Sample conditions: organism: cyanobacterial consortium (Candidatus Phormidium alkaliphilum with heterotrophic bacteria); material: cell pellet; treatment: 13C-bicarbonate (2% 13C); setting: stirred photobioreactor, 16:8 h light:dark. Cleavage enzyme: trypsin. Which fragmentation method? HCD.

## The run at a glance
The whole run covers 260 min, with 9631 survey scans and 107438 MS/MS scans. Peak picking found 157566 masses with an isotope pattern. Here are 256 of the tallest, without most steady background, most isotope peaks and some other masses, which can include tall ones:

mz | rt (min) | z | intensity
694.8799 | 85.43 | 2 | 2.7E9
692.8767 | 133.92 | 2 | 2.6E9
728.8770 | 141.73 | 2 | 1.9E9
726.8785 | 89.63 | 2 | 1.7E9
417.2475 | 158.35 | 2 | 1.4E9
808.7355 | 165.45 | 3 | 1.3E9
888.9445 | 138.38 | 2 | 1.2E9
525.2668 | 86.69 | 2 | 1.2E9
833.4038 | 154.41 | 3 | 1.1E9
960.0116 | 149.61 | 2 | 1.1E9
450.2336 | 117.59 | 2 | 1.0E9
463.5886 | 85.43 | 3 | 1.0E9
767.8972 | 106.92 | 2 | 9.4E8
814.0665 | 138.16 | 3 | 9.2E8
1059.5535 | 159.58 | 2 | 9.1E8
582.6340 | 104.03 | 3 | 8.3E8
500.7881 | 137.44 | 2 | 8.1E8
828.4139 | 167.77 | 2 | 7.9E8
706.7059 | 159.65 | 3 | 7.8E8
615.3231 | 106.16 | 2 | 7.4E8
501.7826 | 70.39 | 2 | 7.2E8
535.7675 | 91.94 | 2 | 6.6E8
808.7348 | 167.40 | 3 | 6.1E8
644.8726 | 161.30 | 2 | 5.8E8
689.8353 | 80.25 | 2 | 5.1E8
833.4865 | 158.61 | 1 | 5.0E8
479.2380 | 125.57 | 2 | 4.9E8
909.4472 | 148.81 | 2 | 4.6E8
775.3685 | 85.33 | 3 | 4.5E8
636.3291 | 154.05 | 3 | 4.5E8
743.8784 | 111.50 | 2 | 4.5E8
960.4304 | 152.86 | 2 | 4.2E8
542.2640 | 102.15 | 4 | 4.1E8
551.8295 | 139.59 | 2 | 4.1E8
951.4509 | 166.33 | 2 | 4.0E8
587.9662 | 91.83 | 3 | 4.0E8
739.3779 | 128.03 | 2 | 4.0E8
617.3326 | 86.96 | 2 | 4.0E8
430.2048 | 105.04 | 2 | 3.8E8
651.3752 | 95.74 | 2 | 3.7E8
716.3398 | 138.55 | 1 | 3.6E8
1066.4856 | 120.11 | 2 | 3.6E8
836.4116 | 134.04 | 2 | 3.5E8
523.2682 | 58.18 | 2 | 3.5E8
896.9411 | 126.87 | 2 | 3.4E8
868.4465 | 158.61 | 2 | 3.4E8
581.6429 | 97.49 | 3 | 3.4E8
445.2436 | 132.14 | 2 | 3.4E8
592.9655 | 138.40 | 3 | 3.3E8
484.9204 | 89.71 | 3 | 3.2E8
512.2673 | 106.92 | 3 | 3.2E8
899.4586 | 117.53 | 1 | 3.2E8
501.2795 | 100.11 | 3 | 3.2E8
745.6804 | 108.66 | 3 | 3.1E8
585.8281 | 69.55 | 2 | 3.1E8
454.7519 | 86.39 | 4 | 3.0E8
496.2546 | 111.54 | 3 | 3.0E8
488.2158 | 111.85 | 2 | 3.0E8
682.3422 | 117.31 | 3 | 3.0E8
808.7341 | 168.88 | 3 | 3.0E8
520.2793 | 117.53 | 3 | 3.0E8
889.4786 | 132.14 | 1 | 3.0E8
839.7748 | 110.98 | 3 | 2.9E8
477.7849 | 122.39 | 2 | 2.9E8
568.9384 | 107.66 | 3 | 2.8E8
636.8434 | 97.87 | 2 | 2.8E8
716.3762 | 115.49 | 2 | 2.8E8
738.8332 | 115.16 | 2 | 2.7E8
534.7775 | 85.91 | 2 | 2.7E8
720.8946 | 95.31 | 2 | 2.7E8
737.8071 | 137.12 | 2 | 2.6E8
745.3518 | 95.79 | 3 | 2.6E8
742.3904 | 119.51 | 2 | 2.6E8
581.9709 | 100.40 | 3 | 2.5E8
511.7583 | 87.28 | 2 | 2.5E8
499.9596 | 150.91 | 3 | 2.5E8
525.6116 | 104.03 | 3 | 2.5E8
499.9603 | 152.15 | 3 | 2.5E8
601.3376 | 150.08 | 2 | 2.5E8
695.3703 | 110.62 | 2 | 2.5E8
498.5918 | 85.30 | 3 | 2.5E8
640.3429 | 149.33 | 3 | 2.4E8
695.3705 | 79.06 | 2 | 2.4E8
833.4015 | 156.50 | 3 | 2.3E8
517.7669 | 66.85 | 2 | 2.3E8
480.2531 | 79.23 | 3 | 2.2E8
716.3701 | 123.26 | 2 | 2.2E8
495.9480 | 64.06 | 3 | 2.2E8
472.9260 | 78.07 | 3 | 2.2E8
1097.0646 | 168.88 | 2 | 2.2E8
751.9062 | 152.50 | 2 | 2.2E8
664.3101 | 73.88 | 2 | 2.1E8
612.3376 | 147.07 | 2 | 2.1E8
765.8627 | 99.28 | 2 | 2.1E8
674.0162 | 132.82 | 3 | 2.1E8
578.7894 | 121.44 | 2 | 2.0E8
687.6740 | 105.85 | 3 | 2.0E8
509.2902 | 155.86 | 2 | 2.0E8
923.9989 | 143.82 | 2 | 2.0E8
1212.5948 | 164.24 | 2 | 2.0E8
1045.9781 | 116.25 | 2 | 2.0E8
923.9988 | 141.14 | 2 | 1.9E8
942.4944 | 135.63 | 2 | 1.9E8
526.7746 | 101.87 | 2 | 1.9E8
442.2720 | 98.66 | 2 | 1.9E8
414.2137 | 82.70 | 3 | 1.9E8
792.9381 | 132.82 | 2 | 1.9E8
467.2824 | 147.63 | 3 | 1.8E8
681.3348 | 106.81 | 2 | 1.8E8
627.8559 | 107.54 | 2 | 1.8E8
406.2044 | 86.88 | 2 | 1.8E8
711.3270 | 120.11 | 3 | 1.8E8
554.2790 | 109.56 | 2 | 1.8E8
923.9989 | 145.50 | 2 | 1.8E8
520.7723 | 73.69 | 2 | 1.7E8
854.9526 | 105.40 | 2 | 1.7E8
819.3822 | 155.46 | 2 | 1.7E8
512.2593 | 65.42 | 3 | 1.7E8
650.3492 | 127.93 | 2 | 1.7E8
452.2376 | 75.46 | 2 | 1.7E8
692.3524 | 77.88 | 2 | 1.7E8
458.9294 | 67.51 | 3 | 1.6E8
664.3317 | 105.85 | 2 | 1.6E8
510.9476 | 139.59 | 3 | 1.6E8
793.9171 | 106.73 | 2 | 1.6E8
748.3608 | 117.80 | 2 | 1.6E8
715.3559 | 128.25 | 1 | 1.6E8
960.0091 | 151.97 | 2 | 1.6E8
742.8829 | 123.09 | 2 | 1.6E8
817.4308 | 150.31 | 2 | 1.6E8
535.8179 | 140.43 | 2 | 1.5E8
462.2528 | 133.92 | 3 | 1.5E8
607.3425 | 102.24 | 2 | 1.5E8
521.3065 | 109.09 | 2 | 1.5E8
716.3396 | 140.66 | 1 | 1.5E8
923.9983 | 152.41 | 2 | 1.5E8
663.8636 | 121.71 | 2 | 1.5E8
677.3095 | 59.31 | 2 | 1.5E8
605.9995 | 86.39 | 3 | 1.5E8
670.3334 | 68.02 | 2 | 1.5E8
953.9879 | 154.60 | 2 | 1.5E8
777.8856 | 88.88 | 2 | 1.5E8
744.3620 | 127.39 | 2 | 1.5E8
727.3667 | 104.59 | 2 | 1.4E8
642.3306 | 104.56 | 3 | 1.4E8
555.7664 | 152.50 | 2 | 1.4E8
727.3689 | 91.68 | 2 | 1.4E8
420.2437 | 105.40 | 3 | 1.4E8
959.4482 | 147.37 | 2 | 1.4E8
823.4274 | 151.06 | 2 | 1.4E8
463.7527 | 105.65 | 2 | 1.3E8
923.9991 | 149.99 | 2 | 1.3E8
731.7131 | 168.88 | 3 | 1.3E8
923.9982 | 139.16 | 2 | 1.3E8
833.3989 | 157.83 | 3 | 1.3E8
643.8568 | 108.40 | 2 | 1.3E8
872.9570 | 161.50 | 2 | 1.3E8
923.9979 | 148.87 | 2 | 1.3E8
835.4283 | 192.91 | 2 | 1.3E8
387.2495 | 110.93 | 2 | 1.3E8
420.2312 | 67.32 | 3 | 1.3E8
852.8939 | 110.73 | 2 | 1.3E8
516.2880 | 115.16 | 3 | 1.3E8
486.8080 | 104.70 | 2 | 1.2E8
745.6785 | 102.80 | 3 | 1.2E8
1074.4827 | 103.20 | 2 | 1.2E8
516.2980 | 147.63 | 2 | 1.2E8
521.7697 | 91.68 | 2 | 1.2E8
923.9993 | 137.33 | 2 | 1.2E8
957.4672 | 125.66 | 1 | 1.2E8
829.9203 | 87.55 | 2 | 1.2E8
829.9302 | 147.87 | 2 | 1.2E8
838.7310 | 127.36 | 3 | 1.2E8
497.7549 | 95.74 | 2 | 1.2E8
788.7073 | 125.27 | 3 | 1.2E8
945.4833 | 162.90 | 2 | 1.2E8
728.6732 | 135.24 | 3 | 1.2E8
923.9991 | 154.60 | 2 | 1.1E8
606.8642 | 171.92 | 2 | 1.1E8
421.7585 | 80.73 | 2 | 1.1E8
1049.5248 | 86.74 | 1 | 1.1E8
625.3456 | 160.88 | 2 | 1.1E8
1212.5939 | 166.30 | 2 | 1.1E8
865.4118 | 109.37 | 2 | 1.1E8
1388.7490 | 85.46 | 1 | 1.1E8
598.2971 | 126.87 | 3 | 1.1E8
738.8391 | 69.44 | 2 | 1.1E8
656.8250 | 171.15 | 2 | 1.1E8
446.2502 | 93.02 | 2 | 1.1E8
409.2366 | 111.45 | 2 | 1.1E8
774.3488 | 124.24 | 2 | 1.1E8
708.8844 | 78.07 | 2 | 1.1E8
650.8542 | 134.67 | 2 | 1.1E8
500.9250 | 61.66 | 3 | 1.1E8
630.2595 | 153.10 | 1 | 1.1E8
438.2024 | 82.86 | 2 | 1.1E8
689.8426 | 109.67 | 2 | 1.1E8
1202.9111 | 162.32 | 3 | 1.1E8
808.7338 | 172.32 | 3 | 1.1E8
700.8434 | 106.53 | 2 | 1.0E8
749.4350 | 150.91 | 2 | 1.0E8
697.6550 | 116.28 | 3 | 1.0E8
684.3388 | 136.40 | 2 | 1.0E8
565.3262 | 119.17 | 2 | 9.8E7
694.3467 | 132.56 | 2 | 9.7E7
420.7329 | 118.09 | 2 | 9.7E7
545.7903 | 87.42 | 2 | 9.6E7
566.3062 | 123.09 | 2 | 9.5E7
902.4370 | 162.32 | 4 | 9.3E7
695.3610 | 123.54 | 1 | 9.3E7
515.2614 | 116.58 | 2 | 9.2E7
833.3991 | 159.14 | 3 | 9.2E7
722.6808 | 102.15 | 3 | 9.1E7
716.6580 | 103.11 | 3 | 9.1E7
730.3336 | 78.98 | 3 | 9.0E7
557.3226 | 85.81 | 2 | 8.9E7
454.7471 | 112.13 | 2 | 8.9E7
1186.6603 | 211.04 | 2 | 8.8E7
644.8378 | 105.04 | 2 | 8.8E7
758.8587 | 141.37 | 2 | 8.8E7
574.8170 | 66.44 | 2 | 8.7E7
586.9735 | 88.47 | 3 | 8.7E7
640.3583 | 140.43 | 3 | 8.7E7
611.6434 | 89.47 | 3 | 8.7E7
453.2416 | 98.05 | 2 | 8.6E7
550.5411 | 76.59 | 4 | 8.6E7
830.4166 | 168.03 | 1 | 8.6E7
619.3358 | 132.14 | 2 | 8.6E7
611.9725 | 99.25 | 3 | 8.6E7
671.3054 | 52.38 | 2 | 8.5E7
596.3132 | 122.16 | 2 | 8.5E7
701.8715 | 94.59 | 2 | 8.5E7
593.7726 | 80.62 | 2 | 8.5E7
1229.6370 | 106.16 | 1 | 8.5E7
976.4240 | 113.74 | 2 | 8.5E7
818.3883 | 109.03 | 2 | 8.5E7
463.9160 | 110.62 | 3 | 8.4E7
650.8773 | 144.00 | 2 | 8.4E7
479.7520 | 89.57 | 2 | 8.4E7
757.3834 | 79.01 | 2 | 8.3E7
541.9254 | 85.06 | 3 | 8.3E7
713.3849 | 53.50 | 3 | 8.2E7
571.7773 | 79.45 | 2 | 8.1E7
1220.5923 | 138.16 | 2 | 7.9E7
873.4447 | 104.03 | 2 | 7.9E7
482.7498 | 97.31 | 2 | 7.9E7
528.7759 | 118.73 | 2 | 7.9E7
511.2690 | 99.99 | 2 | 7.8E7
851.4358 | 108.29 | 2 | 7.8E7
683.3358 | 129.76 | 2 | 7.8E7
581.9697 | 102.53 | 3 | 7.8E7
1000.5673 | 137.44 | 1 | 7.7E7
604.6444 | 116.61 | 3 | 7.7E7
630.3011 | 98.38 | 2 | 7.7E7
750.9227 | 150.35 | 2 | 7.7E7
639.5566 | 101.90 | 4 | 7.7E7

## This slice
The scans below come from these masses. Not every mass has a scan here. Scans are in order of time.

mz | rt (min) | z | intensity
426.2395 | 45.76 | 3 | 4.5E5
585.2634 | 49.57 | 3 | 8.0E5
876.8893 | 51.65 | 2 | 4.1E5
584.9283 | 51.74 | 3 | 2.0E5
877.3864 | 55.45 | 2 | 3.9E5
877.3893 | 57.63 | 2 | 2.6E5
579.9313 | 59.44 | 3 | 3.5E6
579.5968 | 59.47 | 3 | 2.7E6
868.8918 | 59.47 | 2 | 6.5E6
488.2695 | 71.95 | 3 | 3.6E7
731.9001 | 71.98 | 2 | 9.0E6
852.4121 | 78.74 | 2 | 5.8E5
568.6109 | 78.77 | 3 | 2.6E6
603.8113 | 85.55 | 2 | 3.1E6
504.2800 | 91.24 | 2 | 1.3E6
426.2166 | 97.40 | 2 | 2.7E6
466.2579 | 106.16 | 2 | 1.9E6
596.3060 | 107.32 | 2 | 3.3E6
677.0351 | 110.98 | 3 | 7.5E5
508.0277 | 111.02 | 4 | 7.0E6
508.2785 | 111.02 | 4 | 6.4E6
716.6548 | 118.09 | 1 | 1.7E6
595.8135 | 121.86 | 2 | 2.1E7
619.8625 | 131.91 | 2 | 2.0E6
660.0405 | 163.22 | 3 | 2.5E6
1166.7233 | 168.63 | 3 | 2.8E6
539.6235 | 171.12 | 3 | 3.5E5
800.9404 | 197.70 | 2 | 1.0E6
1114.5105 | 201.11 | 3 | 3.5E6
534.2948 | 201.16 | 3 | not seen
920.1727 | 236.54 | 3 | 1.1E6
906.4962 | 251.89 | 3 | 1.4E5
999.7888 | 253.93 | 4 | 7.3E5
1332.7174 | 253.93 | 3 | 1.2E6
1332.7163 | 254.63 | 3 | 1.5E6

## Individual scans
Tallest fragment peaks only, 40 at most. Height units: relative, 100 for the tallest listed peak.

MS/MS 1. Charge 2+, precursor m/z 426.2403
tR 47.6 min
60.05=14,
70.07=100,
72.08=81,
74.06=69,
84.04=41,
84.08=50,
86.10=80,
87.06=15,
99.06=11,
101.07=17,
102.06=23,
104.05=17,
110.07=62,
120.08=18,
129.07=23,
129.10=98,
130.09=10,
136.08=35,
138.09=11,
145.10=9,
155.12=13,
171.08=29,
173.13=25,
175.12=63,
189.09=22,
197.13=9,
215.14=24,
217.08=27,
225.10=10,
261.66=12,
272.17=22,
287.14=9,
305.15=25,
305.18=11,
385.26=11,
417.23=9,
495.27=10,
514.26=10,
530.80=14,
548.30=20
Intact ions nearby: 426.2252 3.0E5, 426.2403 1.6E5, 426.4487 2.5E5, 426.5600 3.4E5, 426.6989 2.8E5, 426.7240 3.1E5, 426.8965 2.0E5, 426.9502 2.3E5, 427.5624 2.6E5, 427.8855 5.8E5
Ranking: {"ELSHLPR": 0.75}
Fragment annotation: {"immonium S": 60.05, "immonium P": 70.07, "immonium E-H2O": 84.04, "immonium L/I": 86.10, "a1": 102.06, "immonium H": 110.07, "y1": 175.12, "a2": 215.14, "y4(2+)": 261.66, "y2": 272.17, "y5(2+)": 305.18, "y3": 385.26, "precursor-H2O(2+)": 417.23}

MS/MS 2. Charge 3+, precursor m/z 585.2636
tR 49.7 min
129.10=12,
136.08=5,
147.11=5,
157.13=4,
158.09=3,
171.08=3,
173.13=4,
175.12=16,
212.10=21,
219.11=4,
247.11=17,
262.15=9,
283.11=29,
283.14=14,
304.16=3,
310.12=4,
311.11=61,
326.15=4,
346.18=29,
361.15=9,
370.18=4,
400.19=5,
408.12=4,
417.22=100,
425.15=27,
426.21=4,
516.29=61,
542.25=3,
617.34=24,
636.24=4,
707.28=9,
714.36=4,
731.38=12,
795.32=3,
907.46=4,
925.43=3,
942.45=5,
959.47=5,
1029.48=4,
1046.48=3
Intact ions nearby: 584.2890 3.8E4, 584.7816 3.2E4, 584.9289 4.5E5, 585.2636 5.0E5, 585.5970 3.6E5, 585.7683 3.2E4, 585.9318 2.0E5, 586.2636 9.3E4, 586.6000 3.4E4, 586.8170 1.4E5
Ranking: {"M[Oxidation]YNPNASGGNNTVAGNR at M+1": 0.99}
Fragment annotation: {"immonium Y": 136.08, "y1-NH3": 158.09, "y1": 175.12, "internal NP": 212.10, "b2-CH4SO": 247.11, "a2": 283.11, "internal PNA": 283.14, "b2": 311.11, "internal NPN": 326.15, "y3": 346.18, "b3-CH4SO": 361.15, "y4-NH3": 400.19, "b3-NH3": 408.12, "y4": 417.22, "b3": 425.15, "y5": 516.29, "y6": 617.34, "b5": 636.24, "b6": 707.28, "y7-NH3": 714.36, "y7": 731.38, "y10-NH3": 942.45, "y10": 959.47, "y11-NH3": 1029.48, "y11": 1046.48}

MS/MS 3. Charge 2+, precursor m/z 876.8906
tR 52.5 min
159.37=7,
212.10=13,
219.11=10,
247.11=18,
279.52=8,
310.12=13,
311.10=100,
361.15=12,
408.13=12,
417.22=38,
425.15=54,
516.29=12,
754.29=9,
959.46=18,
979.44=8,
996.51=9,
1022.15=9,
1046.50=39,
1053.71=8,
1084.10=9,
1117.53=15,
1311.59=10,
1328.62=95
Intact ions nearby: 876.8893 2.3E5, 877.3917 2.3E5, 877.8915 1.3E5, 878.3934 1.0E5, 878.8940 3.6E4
Ranking: {"M[Oxidation]YNPNASGGNNTVAGNR": 0.90}
Fragment annotation: {"internal NP": 212.10, "b2-CH4SO": 247.11, "b2": 311.10, "b3-CH4SO": 361.15, "b3-NH3": 408.13, "y4": 417.22, "b3": 425.15, "y5": 516.29, "y10": 959.46, "y11": 1046.50, "y12": 1117.53, "y14-NH3": 1311.59, "y14": 1328.62}

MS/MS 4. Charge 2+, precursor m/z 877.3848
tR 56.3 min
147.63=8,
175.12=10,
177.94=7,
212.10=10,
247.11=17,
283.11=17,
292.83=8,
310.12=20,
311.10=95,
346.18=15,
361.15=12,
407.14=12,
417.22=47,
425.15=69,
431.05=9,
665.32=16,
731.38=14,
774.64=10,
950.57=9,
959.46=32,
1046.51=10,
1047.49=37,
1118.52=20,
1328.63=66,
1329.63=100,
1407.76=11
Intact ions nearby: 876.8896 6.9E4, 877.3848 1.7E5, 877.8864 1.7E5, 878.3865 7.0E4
Ranking: {"M[Oxidation]YNPNASGGN[Deamidated]NTVAGNR": 0.45}
Fragment annotation: {"y1": 175.12, "internal NP": 212.10, "b2-CH4SO": 247.11, "a2": 283.11, "b2": 311.10, "y3": 346.18, "b3-CH4SO": 361.15, "b3-H2O": 407.14, "y4": 417.22, "b3": 425.15, "y14(2+)": 665.32, "y7": 731.38, "y11": 1047.49, "y12": 1118.52, "y14": 1329.63}

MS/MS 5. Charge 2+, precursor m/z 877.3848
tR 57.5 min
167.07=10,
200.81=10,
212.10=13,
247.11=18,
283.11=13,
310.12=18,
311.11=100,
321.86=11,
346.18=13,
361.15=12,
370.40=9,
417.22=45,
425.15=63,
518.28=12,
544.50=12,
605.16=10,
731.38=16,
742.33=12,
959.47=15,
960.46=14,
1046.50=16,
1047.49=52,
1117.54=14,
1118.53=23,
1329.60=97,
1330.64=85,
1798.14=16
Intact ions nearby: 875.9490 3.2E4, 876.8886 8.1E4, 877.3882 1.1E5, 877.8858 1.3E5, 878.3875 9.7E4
Compared with scan 3, the neutral mass is about 0.99 Da heavier. Recurring here: that scan's b2, b3 and y4. Shifted by that mass: scan 3's y10 to 960.46, y11 to 1047.49, y12 to 1118.53, y14 to 1329.60.
Ranking: {"M[Oxidation]YNPNASGGN[Deamidated]NTVAGNR": 0.65, "M[Oxidation]YNPN[Deamidated]ASGGNNTVAGNR": 0.30}
Fragment annotation for the leading candidate: {"internal NP": 212.10, "b2-CH4SO": 247.11, "a2": 283.11, "b2": 311.11, "y3": 346.18, "b3-CH4SO": 361.15, "y4": 417.22, "b3": 425.15, "y7": 731.38, "y10": 960.46, "y11": 1047.49, "y12": 1118.53, "y14": 1329.60}

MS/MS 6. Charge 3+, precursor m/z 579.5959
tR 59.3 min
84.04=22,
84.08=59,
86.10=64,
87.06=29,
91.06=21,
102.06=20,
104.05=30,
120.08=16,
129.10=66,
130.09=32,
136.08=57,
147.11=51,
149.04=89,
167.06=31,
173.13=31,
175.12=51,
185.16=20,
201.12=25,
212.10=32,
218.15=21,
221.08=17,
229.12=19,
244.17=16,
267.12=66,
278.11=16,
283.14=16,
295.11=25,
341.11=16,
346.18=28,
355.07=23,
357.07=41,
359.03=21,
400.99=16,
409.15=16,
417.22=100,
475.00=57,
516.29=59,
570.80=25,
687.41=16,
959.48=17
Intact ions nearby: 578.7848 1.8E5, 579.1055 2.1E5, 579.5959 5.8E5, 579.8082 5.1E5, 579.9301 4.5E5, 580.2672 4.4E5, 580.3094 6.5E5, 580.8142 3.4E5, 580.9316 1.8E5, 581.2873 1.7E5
Compared with scan 3, the neutral mass is about 16.00 Da lighter. The peaks in common include that scan's y4 and y5. Moved by the same mass: scan 3's b2 to 295.11, b3 to 409.15.
Ranking: {"MYNPNASGGNNTVAGNR": 0.90}
Fragment annotation: {"immonium N": 87.06, "immonium M": 104.05, "immonium Y": 136.08, "y1": 175.12, "a2": 267.12, "internal PNA": 283.14, "b2": 295.11, "y3": 346.18, "b3": 409.15, "y4": 417.22, "y5": 516.29}

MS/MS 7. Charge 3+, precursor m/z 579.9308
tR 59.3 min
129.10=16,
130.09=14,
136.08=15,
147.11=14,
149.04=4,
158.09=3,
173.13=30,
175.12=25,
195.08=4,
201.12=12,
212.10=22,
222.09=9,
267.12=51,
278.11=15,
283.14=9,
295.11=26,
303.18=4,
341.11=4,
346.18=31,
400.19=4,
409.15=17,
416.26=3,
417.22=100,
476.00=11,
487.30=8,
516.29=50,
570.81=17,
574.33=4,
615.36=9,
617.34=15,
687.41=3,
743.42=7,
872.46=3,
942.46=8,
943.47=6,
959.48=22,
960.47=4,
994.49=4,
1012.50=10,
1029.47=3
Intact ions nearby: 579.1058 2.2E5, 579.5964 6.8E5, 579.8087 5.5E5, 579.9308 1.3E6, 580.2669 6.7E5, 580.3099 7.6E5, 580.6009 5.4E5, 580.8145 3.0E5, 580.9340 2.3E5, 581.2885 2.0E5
Ranking: {"MYNPNASGGNNTVAGNR at M+1": 0.95}
Fragment annotation: {"immonium Y": 136.08, "y1-NH3": 158.09, "internal TV-CO": 173.13, "y1": 175.12, "internal TV": 201.12, "internal NP": 212.10, "a2": 267.12, "internal YN": 278.11, "internal PNA": 283.14, "b2": 295.11, "y3": 346.18, "y4-NH3": 400.19, "b3": 409.15, "y4": 417.22, "y5": 516.29, "y6": 617.34, "y11-NH3": 1029.47}

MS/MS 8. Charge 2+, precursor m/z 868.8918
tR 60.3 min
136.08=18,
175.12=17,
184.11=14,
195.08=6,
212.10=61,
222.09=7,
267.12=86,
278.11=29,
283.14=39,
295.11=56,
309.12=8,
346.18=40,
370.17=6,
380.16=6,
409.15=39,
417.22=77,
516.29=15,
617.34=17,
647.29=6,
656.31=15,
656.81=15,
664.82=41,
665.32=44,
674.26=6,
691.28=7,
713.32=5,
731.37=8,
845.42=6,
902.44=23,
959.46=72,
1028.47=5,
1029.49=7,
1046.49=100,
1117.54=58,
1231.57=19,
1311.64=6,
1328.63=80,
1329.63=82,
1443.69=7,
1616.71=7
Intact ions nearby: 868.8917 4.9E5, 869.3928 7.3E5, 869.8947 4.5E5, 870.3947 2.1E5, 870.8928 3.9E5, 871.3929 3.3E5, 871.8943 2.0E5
The same neutral mass as scan 6, in a different charge state. Recurring here: scan 6's b2, b3, y1, y3, y4 and y5.
Ranking: {"MYNPNASGGNNTVAGNR": 0.99}
Fragment annotation: {"immonium Y": 136.08, "y1": 175.12, "internal NP-CO": 184.11, "internal NP": 212.10, "a2": 267.12, "internal YN": 278.11, "internal PNA": 283.14, "b2": 295.11, "y3": 346.18, "internal PNAS": 370.17, "b3": 409.15, "y4": 417.22, "y5": 516.29, "y6": 617.34, "y14-NH3(2+)": 656.31, "y14-NH3(2+) iso1": 656.81, "y14(2+)": 664.82, "y14(2+) iso1": 665.32, "b6-NH3": 674.26, "b6": 691.28, "y15-NH3(2+)": 713.32, "y7": 731.37, "y8": 845.42, "y9": 902.44, "y10": 959.46, "y11-H2O": 1028.47, "y11": 1046.49, "y12": 1117.54, "y13": 1231.57, "y14": 1328.63, "y14 iso1": 1329.63}

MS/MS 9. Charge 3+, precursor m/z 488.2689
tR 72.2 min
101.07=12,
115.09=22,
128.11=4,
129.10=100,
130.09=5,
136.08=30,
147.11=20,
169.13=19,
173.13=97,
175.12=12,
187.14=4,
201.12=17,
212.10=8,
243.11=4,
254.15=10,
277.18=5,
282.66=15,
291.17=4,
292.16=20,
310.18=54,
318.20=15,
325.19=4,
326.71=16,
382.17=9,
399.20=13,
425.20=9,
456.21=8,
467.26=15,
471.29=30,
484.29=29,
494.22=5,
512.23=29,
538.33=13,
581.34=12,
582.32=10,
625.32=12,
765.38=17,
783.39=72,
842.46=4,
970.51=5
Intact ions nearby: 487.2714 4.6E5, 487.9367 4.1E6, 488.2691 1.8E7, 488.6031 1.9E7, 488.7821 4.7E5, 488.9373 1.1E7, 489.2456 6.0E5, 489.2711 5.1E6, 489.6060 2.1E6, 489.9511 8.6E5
Ranking: {"IKQNPVGTISDYK": 0.99}
Fragment annotation: {"immonium Q": 101.07, "y1-H2O": 129.10, "y1-NH3": 130.09, "immonium Y": 136.08, "y1": 147.11, "internal IS-CO": 173.13, "internal IS": 201.12, "internal NP": 212.10, "internal QN": 243.11, "internal PVG": 254.15, "b5-NH3(2+)": 282.66, "b5(2+)": 291.17, "y2-H2O": 292.16, "y2": 310.18, "y3": 425.20, "b4-NH3": 467.26, "b4": 484.29, "y4-H2O": 494.22, "y4": 512.23, "b5": 581.34, "y5": 625.32, "y7-H2O": 765.38, "y7": 783.39}

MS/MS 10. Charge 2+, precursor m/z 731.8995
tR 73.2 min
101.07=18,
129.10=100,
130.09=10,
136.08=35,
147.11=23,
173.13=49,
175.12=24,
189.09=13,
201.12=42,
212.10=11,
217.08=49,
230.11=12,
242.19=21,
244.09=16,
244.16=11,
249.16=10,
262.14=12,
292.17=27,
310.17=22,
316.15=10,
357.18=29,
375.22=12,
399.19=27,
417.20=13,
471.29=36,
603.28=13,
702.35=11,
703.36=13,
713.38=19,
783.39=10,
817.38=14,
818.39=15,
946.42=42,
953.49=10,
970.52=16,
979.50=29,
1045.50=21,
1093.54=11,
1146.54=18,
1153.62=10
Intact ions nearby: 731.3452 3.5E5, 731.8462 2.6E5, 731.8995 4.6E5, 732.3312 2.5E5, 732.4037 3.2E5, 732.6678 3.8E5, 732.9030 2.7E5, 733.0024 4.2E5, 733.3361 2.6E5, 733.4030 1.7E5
The same neutral mass as scan 9, in a different charge state. Recurring here: scan 9's y1, y2 and y7.
Ranking: {"IKQNPVGTISDYK": 0.99}
Fragment annotation: {"immonium Q": 101.07, "y1-H2O": 129.10, "y1-NH3": 130.09, "immonium Y": 136.08, "y1": 147.11, "b2": 242.19, "y2-H2O": 292.17, "y2": 310.17, "y7": 783.39, "y9": 979.50, "y10": 1093.54, "b11": 1153.62}

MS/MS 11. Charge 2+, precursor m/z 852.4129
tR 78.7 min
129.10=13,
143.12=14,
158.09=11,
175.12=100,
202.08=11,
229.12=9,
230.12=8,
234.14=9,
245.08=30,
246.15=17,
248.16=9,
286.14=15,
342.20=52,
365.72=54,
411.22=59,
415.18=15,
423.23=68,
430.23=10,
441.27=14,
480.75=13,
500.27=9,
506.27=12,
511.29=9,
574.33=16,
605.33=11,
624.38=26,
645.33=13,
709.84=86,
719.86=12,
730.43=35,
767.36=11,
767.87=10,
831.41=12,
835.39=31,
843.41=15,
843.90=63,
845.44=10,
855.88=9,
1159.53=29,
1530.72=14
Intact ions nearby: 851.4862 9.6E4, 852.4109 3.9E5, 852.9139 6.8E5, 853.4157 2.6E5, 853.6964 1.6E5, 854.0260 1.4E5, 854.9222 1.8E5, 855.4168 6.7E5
Ranking: {"GLDELSEDDRQTVAR": 0.99}
Fragment annotation: {"a2": 143.12, "y1-NH3": 158.09, "y1": 175.12, "internal LD": 229.12, "internal DE": 245.08, "y2": 246.15, "b3": 286.14, "b4": 415.18, "y7(2+)": 423.23, "y8(2+)": 480.75, "y5": 574.33, "y11(2+)": 645.33, "y12(2+)": 709.84, "y6": 730.43, "y13(2+)": 767.36, "precursor-H2O(2+)": 843.41, "precursor-NH3(2+)": 843.90, "y10-NH3": 1159.53}

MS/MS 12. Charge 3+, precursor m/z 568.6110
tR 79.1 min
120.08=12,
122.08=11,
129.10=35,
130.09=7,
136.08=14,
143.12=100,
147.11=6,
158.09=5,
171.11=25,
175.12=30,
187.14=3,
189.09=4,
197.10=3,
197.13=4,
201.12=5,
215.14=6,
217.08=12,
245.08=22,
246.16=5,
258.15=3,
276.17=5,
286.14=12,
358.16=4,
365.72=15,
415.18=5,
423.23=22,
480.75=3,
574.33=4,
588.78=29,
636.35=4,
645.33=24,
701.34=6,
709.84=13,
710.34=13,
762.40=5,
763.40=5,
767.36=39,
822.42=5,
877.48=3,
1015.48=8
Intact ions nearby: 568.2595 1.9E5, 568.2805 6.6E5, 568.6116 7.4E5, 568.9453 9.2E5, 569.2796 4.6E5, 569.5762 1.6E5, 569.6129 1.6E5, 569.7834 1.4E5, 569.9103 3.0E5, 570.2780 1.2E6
The same neutral mass as scan 11, at another charge and at about the same time. Recurring here: that scan's y1, y2, y5, y7(2+), y8(2+), y11(2+), y12(2+) and y13(2+).
Ranking: {"GLDELSEDDRQTVAR": 0.99}
Fragment annotation: {"a2": 143.12, "y1-NH3": 158.09, "b2": 171.11, "y1": 175.12, "internal SE-CO": 189.09, "internal LS": 201.12, "internal SE": 217.08, "internal DE": 245.08, "y2": 246.16, "a3": 258.15, "b3": 286.14, "internal LDE": 358.16, "y6(2+)": 365.72, "b4": 415.18, "y7(2+)": 423.23, "y8(2+)": 480.75, "y5": 574.33, "y10(2+)": 588.78, "y11(2+)": 645.33, "y12-NH3(2+)": 701.34, "y12(2+)": 709.84, "y12(2+) iso1": 710.34, "y13(2+)": 767.36}

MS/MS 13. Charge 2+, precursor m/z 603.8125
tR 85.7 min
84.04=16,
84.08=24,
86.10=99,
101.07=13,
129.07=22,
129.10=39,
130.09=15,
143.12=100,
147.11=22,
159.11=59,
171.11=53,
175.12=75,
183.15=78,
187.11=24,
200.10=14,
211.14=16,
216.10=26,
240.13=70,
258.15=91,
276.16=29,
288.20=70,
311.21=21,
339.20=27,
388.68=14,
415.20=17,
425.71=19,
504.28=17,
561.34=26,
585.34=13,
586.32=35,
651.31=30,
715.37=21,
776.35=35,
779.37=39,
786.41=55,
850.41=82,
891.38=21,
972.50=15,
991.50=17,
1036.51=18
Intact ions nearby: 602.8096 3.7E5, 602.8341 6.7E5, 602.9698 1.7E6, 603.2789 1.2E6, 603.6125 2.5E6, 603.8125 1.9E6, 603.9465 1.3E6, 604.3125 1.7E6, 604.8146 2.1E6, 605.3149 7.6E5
Ranking: {"GLSVAQM[Oxidation]TDLR": 0.99}
Fragment annotation: {"immonium Q-NH3": 84.04, "immonium L/I": 86.10, "immonium Q": 101.07, "a2": 143.12, "internal SV-CO": 159.11, "b2": 171.11, "y1": 175.12, "internal SV": 187.11, "internal AQ": 200.10, "b3-H2O": 240.13, "b3": 258.15, "y2": 288.20, "b4-H2O": 339.20, "y7(2+)": 425.71, "y4": 504.28, "y5": 651.31, "y6-CH4SO": 715.37, "y6": 779.37, "y7-CH4SO": 786.41, "y7": 850.41, "y9": 1036.51}

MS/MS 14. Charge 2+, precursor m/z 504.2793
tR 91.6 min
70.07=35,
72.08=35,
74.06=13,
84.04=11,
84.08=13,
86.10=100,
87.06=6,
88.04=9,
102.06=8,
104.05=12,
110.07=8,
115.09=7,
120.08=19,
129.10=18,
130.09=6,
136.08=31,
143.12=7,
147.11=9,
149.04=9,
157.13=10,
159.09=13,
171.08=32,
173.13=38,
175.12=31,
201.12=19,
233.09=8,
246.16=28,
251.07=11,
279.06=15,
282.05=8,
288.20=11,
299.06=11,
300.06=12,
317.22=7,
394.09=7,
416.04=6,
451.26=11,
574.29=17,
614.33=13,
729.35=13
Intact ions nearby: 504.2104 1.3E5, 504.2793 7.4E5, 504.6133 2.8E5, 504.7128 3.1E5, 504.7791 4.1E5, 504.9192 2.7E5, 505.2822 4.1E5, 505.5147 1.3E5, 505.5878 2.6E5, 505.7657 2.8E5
Ranking: {"SLNNYVGLK": 0.90}
Fragment annotation: {"immonium V": 72.08, "immonium K-NH3": 84.08, "immonium L/I": 86.10, "immonium N": 87.06, "y1-H2O": 129.10, "y1-NH3": 130.09, "immonium Y": 136.08, "y1": 147.11, "a2": 173.13, "b2": 201.12, "y3": 317.22}

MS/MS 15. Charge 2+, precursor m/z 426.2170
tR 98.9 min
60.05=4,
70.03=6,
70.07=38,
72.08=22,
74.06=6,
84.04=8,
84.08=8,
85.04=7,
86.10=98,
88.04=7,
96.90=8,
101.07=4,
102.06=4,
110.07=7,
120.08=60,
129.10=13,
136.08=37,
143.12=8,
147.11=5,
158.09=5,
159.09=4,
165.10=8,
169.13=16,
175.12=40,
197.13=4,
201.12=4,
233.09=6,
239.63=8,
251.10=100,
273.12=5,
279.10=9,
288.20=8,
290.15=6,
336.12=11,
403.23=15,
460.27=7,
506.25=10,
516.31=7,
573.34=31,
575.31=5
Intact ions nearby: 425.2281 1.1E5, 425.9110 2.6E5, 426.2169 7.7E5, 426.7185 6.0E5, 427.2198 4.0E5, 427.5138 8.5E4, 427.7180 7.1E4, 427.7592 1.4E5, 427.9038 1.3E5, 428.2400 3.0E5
Ranking: {"DYGLIDR": 0.99}
Fragment annotation: {"immonium L/I": 86.10, "a1": 88.04, "immonium Y": 136.08, "y1-NH3": 158.09, "y1": 175.12, "a2": 251.10, "y2-NH3": 273.12, "b2": 279.10, "y2": 290.15, "b3": 336.12, "y3": 403.23, "y4": 516.31, "y5": 573.34}

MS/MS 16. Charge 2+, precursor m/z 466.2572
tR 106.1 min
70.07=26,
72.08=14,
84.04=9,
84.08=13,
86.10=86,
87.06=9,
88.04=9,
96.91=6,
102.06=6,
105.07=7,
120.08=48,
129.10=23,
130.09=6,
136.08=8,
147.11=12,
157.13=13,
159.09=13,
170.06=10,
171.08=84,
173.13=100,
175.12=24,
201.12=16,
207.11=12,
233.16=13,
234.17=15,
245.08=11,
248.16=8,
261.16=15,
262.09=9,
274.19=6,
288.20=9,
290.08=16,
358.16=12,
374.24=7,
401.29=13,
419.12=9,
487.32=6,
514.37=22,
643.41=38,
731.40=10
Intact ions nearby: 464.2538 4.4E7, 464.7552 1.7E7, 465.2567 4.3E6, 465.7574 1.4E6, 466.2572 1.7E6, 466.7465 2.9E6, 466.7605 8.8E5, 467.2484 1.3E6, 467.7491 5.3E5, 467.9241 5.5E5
Ranking: {"SLDELLNK": 0.99}
Fragment annotation: {"immonium E-H2O": 84.04, "immonium K-NH3": 84.08, "immonium L/I": 86.10, "immonium N": 87.06, "immonium D": 88.04, "immonium E": 102.06, "y1-H2O": 129.10, "y1-NH3": 130.09, "y1": 147.11, "a2": 173.13, "b2": 201.12, "y2": 261.16, "internal LDE": 358.16, "y3": 374.24, "y4": 487.32, "y6": 731.40}

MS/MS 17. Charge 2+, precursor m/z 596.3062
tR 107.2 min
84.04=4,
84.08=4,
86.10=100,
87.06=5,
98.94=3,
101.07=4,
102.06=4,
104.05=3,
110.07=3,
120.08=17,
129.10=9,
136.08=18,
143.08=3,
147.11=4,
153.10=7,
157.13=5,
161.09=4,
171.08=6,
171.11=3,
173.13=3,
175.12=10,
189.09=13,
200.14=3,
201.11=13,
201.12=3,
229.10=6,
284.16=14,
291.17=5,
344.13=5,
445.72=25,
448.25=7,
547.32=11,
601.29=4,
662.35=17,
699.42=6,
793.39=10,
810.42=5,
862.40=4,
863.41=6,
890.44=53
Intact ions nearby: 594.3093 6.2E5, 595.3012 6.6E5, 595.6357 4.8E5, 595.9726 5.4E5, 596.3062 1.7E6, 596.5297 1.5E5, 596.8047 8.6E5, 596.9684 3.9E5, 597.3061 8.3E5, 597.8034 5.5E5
Ranking: {"TSIPMDVSVSR": 0.99}
Fragment annotation: {"immonium L/I": 86.10, "immonium M": 104.05, "a2": 161.09, "b2-H2O": 171.08, "internal SI-CO": 173.13, "y1": 175.12, "b2": 189.09, "internal PM-CO": 201.11, "internal SI": 201.12, "internal PM": 229.10, "b3-H2O": 284.16, "internal PMD": 344.13, "y8(2+)": 445.72, "y4": 448.25, "y5": 547.32, "y6": 662.35, "y7": 793.39, "y8": 890.44}

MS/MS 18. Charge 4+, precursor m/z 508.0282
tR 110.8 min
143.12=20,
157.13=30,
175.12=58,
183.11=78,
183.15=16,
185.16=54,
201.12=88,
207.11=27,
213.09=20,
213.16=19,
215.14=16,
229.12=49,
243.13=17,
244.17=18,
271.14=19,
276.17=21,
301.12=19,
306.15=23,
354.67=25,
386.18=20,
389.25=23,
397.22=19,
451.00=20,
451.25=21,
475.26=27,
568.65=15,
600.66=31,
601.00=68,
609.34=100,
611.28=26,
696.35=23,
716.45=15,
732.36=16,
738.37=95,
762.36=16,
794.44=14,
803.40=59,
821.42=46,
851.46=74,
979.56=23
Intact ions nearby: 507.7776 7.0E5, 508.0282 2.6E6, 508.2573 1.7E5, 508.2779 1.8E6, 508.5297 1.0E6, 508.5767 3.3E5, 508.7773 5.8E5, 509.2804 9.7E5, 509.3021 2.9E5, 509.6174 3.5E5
Ranking: {"LDPDNRQPLKIEGYLTR at M+1": 0.98}
Fragment annotation: {"y1": 175.12, "a2": 201.12, "internal DP": 213.09, "internal LT": 215.14, "b2": 229.12, "internal IE": 243.13, "y2": 276.17, "y3": 389.25, "y15(3+)": 600.66, "y15(3+) iso1": 601.00, "y5": 609.34, "y6": 738.37, "y7": 851.46, "y8": 979.56}

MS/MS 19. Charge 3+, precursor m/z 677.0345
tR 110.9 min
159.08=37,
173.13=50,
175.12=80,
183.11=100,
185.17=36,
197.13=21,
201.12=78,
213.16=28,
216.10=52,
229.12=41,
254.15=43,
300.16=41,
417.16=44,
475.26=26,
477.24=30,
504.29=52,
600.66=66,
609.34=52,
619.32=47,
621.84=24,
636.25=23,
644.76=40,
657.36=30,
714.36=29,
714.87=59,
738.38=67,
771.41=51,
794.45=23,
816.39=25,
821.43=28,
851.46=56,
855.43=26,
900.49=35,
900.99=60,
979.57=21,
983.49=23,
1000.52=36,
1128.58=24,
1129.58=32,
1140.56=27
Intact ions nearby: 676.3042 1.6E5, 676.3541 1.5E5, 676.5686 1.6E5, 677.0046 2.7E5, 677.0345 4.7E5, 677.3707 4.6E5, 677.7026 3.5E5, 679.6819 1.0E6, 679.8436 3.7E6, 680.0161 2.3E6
Ranking: {"LDPDNRQPLKIEGYLTR at M+1": 0.90}
Fragment annotation: {"y1": 175.12, "a2": 201.12, "b2": 229.12, "internal IEG": 300.16, "y15(3+)": 600.66, "y5": 609.34, "y6": 738.38, "y13(2+)": 794.45, "y7": 851.46, "y15(2+)": 900.49, "y15(2+) iso1": 900.99, "y8": 979.57}

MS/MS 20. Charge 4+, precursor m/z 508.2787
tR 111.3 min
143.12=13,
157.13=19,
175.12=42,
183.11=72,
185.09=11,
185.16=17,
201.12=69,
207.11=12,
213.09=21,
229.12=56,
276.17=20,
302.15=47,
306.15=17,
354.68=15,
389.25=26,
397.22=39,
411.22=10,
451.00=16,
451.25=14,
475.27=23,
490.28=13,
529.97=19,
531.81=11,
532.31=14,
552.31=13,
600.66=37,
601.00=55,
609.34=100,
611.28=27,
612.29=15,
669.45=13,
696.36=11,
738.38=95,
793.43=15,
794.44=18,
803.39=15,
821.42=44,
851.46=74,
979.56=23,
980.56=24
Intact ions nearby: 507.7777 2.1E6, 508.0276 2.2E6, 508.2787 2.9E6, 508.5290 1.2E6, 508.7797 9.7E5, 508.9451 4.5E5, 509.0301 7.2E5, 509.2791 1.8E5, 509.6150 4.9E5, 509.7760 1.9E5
Ranking: {"LDPDNRQPLKIEGYLTR at M+2": 0.99}
Fragment annotation: {"y1": 175.12, "internal DP-CO": 185.09, "a2": 201.12, "internal DP": 213.09, "b2": 229.12, "y2": 276.17, "y3": 389.25, "y8(2+)": 490.28, "y13(3+)": 529.97, "y4": 552.31, "y15(3+)": 600.66, "y15(3+) iso1": 601.00, "y5": 609.34, "y6": 738.38, "y7": 851.46, "y8": 979.56, "y8 iso1": 980.56}

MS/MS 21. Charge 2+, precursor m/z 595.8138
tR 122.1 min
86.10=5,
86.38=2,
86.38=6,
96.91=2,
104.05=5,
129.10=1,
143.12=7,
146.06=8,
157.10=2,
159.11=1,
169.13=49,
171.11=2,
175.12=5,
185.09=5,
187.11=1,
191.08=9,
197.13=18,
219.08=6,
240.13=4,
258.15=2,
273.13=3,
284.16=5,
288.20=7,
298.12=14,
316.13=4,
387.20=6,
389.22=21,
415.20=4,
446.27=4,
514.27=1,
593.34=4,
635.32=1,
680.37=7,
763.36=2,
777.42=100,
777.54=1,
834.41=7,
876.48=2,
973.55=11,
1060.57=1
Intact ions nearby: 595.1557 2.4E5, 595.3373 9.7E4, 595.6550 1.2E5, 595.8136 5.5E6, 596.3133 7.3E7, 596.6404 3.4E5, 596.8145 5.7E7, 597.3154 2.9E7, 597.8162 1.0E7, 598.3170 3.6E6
Against scan 13, this peptide measures about 16.00 Da lighter. The peaks in common include that scan's b2, b3, y1 and y2. Shifted by that mass: scan 13's y5 to 635.32, y7 to 834.41.
Ranking: {"GLSVAQMTDLR": 0.90}
Fragment annotation: {"immonium L/I": 86.10, "immonium M": 104.05, "a2": 143.12, "b2": 171.11, "y1": 175.12, "b3-H2O": 240.13, "b3": 258.15, "y2": 288.20, "y5": 635.32, "y7": 834.41}

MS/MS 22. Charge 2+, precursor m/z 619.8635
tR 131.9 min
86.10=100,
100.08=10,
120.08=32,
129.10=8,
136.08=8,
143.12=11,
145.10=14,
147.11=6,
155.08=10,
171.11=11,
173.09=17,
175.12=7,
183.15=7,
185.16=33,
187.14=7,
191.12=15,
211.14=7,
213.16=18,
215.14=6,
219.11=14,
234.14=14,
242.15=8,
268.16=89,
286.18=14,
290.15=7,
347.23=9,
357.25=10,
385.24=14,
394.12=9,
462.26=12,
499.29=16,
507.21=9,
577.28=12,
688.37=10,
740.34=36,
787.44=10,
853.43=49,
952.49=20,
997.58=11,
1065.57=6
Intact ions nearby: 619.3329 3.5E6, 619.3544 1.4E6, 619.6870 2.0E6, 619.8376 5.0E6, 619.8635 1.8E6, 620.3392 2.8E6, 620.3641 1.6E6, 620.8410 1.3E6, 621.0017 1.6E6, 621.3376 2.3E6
Ranking: {"GIAPLVQQLSGR": 0.90}
Fragment annotation: {"immonium L/I": 86.10, "a2": 143.12, "b2": 171.11, "y1": 175.12, "b3": 242.15, "y9(2+)": 499.29, "y6": 688.37, "y7": 787.44, "y9": 997.58}
Apparently also in the isolation window: ATLVIYDDLSK, charge 2, m/z 619.33; its peaks: y1 147.11, b2 173.09, y2 234.14, b3 286.18, y3 347.23, b4 385.24, y4 462.26, y5 577.28, y6 740.34, y7 853.43, y8 952.49

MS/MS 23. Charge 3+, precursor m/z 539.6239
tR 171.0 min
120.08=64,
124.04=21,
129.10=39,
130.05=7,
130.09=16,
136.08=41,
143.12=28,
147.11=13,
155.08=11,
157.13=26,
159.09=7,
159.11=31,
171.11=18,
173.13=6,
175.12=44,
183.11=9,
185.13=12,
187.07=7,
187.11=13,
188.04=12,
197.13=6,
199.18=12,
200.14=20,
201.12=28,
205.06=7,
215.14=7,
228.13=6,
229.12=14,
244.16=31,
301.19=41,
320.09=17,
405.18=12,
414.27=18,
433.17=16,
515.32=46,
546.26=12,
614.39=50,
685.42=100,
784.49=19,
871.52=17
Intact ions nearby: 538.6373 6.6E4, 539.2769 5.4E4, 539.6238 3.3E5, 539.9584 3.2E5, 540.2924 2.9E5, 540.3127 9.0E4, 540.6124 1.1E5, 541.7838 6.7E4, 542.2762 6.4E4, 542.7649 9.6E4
Ranking: {"GM[Oxidation]DILAESVAVTLGPK": 0.99}
Fragment annotation: {"y1-H2O": 129.10, "y1-NH3": 130.09, "internal VA-CO": 143.12, "y1": 147.11, "internal GP": 155.08, "internal LA-CO": 157.13, "internal SV-CO": 159.11, "internal VA": 171.11, "internal VT-CO": 173.13, "internal VT-H2O": 183.11, "internal LA": 185.13, "internal SV": 187.11, "internal TL-H2O": 197.13, "internal VT": 201.12, "b2": 205.06, "internal TL": 215.14, "internal DI": 229.12, "y2": 244.16, "y3": 301.19, "b3": 320.09, "a4": 405.18, "y4": 414.27, "b4": 433.17, "y5": 515.32, "b5": 546.26, "y6": 614.39, "y7": 685.42, "y8": 784.49, "y9": 871.52}

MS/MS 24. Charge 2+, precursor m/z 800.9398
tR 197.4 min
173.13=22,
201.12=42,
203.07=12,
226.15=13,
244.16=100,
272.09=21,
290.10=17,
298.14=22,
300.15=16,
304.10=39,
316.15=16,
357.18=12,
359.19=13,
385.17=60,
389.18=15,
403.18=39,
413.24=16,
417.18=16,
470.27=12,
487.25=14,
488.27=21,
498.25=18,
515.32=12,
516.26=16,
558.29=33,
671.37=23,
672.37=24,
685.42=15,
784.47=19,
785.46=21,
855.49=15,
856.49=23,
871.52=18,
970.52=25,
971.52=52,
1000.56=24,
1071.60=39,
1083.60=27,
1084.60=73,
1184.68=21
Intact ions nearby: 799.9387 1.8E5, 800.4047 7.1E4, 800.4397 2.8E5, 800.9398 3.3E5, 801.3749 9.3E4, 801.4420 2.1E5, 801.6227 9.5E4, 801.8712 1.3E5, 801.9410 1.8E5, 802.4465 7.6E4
Compared with scan 23, this peptide measures about 15.98 Da lighter. The peaks in common include that scan's y2, y5, y7 and y9. Moved by the same mass: scan 23's b4 to 417.18.
Ranking: {"GMDILAESVAVTLGPK": 0.90}
Fragment annotation: {"y2-H2O": 226.15, "y2": 244.16, "internal ESV-H2O": 298.14, "b3": 304.10, "internal ESV": 316.15, "a4": 389.18, "internal DILA": 413.24, "b4": 417.18, "y5": 515.32, "y7": 685.42, "y9": 871.52, "y10": 1000.56, "y11": 1071.60, "y12": 1184.68}

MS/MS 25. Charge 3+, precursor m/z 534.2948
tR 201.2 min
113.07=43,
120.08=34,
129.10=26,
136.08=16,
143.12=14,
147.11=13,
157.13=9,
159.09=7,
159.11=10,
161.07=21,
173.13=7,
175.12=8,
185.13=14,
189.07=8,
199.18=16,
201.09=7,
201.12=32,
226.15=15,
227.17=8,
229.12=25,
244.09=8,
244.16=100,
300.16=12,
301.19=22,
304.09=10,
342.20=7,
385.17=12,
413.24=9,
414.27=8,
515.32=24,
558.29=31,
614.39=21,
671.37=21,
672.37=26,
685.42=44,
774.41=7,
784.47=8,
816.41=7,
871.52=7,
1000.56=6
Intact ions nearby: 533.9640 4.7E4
Same neutral mass as scan 24, at another charge, but 4 min later. Recurring here: that scan's b3, y2, y5, y7, y9 and y10.
Ranking: {"GMDILAESVAVTLGPK": 0.99}
Fragment annotation: {"y1-H2O": 129.10, "y1": 147.11, "a2": 161.07, "b2": 189.07, "y2-H2O": 226.15, "y2": 244.16, "y3": 301.19, "b3": 304.09, "internal DIL": 342.20, "internal DILA": 413.24, "y4": 414.27, "y5": 515.32, "y6": 614.39, "y7": 685.42, "y9": 871.52, "y10": 1000.56}

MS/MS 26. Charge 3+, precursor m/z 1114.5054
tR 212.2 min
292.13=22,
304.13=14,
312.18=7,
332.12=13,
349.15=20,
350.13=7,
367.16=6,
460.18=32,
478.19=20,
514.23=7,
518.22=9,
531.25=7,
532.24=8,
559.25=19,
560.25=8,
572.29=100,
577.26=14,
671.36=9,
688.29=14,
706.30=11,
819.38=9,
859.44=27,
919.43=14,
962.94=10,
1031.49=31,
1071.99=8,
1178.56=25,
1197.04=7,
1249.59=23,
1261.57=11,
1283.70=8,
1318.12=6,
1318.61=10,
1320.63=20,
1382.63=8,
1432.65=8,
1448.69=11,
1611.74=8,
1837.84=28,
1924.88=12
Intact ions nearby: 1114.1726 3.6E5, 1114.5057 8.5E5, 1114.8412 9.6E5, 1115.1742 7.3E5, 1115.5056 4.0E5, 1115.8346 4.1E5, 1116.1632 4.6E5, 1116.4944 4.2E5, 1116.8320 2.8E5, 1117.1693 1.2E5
Ranking: unidentified

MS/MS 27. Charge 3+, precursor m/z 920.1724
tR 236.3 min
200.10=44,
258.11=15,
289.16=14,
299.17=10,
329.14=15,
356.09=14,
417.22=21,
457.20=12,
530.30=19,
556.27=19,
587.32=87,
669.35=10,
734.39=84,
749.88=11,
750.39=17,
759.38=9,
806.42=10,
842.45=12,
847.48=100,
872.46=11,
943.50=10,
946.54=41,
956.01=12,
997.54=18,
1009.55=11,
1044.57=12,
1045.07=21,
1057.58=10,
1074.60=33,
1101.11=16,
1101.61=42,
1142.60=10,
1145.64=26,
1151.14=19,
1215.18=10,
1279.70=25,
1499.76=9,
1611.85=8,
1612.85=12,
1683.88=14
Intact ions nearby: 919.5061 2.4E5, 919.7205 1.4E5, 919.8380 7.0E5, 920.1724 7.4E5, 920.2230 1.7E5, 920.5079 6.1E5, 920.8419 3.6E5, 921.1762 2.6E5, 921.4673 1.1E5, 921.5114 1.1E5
Ranking: {"AQEQVLATRPFADALAQVLFGLQNR at M+2": 0.99}
Fragment annotation: {"b2": 200.10, "internal QE": 258.11, "y2": 289.16, "internal AQV": 299.17, "b3": 329.14, "y3": 417.22, "b4": 457.20, "y4": 530.30, "b5": 556.27, "y5": 587.32, "b6": 669.35, "y6": 734.39, "b14(2+)": 749.88, "b14(2+) iso1": 750.39, "b15(2+)": 806.42, "y7": 847.48, "y8": 946.54, "b9": 997.54, "y19(2+)": 1044.57, "y19(2+) iso1": 1045.07, "y9-NH3": 1057.58, "y9": 1074.60, "y20(2+)": 1101.11, "y20(2+) iso1": 1101.61, "y10": 1145.64, "b15": 1611.85, "b15 iso1": 1612.85}

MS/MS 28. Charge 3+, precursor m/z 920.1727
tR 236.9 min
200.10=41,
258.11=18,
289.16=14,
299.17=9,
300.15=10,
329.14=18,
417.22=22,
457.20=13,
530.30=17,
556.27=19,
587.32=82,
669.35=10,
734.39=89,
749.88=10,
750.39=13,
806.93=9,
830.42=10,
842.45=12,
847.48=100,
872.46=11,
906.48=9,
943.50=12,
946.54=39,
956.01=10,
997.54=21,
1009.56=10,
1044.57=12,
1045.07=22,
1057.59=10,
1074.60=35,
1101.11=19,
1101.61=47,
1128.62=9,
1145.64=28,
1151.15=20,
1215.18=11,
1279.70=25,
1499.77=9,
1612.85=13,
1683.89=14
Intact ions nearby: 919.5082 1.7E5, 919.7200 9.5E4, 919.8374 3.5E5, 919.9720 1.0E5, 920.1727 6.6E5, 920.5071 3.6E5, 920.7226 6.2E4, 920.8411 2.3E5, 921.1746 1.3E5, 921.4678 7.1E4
Ranking: {"AQEQVLATRPFADALAQVLFGLQNR at M+2": 0.99}
Fragment annotation: {"b2": 200.10, "internal QE": 258.11, "y2": 289.16, "internal AQV": 299.17, "b3": 329.14, "y3": 417.22, "b4": 457.20, "y4": 530.30, "b5": 556.27, "y5": 587.32, "b6": 669.35, "y6": 734.39, "b14(2+)": 749.88, "b14(2+) iso1": 750.39, "y7": 847.48, "y8": 946.54, "b9": 997.54, "y19(2+)": 1044.57, "y19(2+) iso1": 1045.07, "y9": 1074.60, "y20(2+)": 1101.11, "y20(2+) iso1": 1101.61, "y10": 1145.64}

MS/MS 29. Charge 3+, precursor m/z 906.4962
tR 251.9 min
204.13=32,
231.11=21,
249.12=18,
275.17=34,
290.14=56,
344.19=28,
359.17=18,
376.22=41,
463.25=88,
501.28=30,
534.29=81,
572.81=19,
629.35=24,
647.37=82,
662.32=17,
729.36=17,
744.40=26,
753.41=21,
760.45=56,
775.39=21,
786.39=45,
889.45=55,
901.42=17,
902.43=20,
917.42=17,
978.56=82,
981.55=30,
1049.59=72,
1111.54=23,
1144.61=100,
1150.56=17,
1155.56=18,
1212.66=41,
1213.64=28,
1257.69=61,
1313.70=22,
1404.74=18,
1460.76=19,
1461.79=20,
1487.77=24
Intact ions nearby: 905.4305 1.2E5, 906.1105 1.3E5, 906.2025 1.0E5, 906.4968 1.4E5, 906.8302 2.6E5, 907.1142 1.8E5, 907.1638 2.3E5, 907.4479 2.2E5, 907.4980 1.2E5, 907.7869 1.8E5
Ranking: {"VVGLAHFTVGYIFTYAAFLIASTAGK": 0.99}
Fragment annotation: {"y2": 204.13, "internal FT-H2O": 231.11, "internal FT": 249.12, "y3": 275.17, "y4": 376.22, "y5": 463.25, "y6": 534.29, "b11(2+)": 572.81, "b12(2+)": 629.35, "y7": 647.37, "b14-H2O(2+)": 744.40, "b14(2+)": 753.41, "y8": 760.45, "y10": 978.56, "b10": 981.55, "y11": 1049.59, "b11": 1144.61, "y12": 1212.66, "b12": 1257.69, "y13": 1313.70, "y14": 1460.76}

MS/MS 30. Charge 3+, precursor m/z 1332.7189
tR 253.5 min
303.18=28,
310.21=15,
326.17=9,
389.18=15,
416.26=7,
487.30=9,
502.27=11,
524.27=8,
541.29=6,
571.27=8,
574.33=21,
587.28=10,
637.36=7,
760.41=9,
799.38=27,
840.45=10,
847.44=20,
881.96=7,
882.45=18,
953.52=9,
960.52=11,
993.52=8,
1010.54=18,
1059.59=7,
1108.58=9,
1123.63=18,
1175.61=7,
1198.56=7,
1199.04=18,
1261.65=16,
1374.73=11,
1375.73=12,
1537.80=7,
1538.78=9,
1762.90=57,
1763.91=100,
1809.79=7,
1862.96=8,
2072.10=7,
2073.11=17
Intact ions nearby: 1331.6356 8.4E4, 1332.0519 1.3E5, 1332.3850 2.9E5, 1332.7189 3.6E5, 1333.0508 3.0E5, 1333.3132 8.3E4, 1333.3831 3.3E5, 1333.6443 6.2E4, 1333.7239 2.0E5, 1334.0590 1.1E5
Ranking: {"QLLADIADLGLPTATEALDPIVPQYISDVLSWSAIGAR at M+3": 0.90}
Fragment annotation: {"y3": 303.18, "internal PIV": 310.21, "internal LDP": 326.17, "internal PQY": 389.18, "y4": 416.26, "y5": 487.30, "internal PQYI": 502.27, "b5-NH3": 524.27, "b5": 541.29, "internal PTATEA": 571.27, "y6": 574.33, "b6-NH3": 637.36, "y7": 760.41, "b8": 840.45, "y8": 847.44, "y16(2+)": 881.96, "y16(2+) iso1": 882.45, "b9": 953.52, "y9": 960.52, "b10-NH3": 993.52, "b10": 1010.54, "y10": 1059.59, "b11": 1123.63, "y12": 1261.65, "y13": 1374.73, "b14-NH3": 1375.73, "y14": 1537.80, "y16": 1762.90, "y16 iso1": 1763.91, "y19": 2072.10, "y19 iso1": 2073.11}

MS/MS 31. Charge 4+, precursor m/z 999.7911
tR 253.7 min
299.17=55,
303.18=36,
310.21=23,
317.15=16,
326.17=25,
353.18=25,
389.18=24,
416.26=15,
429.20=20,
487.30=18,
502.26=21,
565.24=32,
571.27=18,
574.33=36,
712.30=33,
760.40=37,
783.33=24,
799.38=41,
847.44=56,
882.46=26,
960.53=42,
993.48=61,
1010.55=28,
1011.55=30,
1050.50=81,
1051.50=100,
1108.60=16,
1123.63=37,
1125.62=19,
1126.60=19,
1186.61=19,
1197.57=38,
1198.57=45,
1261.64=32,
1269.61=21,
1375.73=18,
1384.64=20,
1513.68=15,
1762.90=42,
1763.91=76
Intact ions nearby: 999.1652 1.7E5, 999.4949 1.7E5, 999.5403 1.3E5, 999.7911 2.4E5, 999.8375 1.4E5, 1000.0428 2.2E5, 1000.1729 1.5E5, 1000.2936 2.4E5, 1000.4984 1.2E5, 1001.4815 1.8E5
Ranking: {"QLLADIADLGLPTATEALDPIVPQYISDVLSWSAIGAR at M+3": 0.90}
Fragment annotation: {"y3": 303.18, "internal PIV": 310.21, "internal LDP": 326.17, "internal PQY": 389.18, "y4": 416.26, "internal EALD": 429.20, "y5": 487.30, "internal PQYI": 502.26, "internal PTATEA": 571.27, "y6": 574.33, "y7": 760.40, "y8": 847.44, "y9": 960.53, "b10": 1010.55, "b10 iso1": 1011.55, "b11": 1123.63, "y12": 1261.64, "b14-NH3": 1375.73, "y16": 1762.90, "y16 iso1": 1763.91}

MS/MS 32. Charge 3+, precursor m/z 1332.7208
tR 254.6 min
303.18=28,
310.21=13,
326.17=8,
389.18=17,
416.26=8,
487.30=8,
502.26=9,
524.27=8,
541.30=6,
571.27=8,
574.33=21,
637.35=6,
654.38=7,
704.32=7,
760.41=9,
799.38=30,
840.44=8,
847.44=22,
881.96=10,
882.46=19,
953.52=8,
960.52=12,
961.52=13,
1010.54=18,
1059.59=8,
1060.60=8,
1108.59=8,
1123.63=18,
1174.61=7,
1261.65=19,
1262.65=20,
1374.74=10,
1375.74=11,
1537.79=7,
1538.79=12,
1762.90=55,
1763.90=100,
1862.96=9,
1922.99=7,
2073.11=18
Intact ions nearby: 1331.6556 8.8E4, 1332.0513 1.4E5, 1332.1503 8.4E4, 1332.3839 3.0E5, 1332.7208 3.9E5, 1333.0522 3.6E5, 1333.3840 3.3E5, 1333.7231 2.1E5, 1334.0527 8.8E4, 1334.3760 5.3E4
Ranking: {"QLLADIADLGLPTATEALDPIVPQYISDVLSWSAIGAR at M+3": 0.95}
Fragment annotation: {"y3": 303.18, "internal PIV": 310.21, "internal LDP": 326.17, "internal PQY": 389.18, "y4": 416.26, "y5": 487.30, "internal PQYI": 502.26, "b5-NH3": 524.27, "b5": 541.30, "internal PTATEA": 571.27, "y6": 574.33, "b6-NH3": 637.35, "b6": 654.38, "internal PQYISD": 704.32, "y7": 760.41, "b8": 840.44, "y8": 847.44, "y16(2+)": 881.96, "y16(2+) iso1": 882.46, "b9": 953.52, "y9": 960.52, "y9 iso1": 961.52, "b10": 1010.54, "y10": 1059.59, "y10 iso1": 1060.60, "b11": 1123.63, "y11": 1174.61, "y12": 1261.65, "y12 iso1": 1262.65, "y13": 1374.74, "b14-NH3": 1375.74, "y14": 1537.79, "y14 iso1": 1538.79, "y16": 1762.90, "y16 iso1": 1763.90}

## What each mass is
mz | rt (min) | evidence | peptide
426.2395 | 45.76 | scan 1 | ELSHLPR (uncertain)
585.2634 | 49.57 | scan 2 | M[Oxidation]YNPNASGGNNTVAGNR at M+1
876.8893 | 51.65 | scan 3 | M[Oxidation]YNPNASGGNNTVAGNR
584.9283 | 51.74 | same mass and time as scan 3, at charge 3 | M[Oxidation]YNPNASGGNNTVAGNR
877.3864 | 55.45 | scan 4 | M[Oxidation]YNPNASGGN[Deamidated]NTVAGNR (only a guess)
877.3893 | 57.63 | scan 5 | M[Oxidation]YNPNASGGN[Deamidated]NTVAGNR (site uncertain)
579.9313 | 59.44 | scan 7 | MYNPNASGGNNTVAGNR at M+1
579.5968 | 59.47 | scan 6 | MYNPNASGGNNTVAGNR
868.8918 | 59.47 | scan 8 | MYNPNASGGNNTVAGNR
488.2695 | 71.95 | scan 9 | IKQNPVGTISDYK
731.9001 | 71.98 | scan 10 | IKQNPVGTISDYK
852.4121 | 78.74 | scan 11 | GLDELSEDDRQTVAR
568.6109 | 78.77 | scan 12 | GLDELSEDDRQTVAR
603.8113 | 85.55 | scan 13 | GLSVAQM[Oxidation]TDLR
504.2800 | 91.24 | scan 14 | SLNNYVGLK
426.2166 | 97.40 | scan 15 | DYGLIDR
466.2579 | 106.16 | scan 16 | SLDELLNK
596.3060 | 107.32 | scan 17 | TSIPMDVSVSR
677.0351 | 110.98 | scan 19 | LDPDNRQPLKIEGYLTR at M+1
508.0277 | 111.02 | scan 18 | LDPDNRQPLKIEGYLTR at M+1
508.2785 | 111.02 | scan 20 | LDPDNRQPLKIEGYLTR at M+2
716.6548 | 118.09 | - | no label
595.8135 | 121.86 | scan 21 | GLSVAQMTDLR
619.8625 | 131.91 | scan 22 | GIAPLVQQLSGR
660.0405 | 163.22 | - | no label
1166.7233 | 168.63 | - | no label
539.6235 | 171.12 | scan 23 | GM[Oxidation]DILAESVAVTLGPK
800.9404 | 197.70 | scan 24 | GMDILAESVAVTLGPK
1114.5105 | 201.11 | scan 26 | no label
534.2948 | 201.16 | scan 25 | GMDILAESVAVTLGPK
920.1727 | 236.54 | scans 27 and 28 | AQEQVLATRPFADALAQVLFGLQNR at M+2
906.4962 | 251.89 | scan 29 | VVGLAHFTVGYIFTYAAFLIASTAGK
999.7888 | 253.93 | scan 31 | QLLADIADLGLPTATEALDPIVPQYISDVLSWSAIGAR at M+3
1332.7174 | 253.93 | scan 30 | QLLADIADLGLPTATEALDPIVPQYISDVLSWSAIGAR at M+3
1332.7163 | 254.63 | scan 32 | QLLADIADLGLPTATEALDPIVPQYISDVLSWSAIGAR at M+3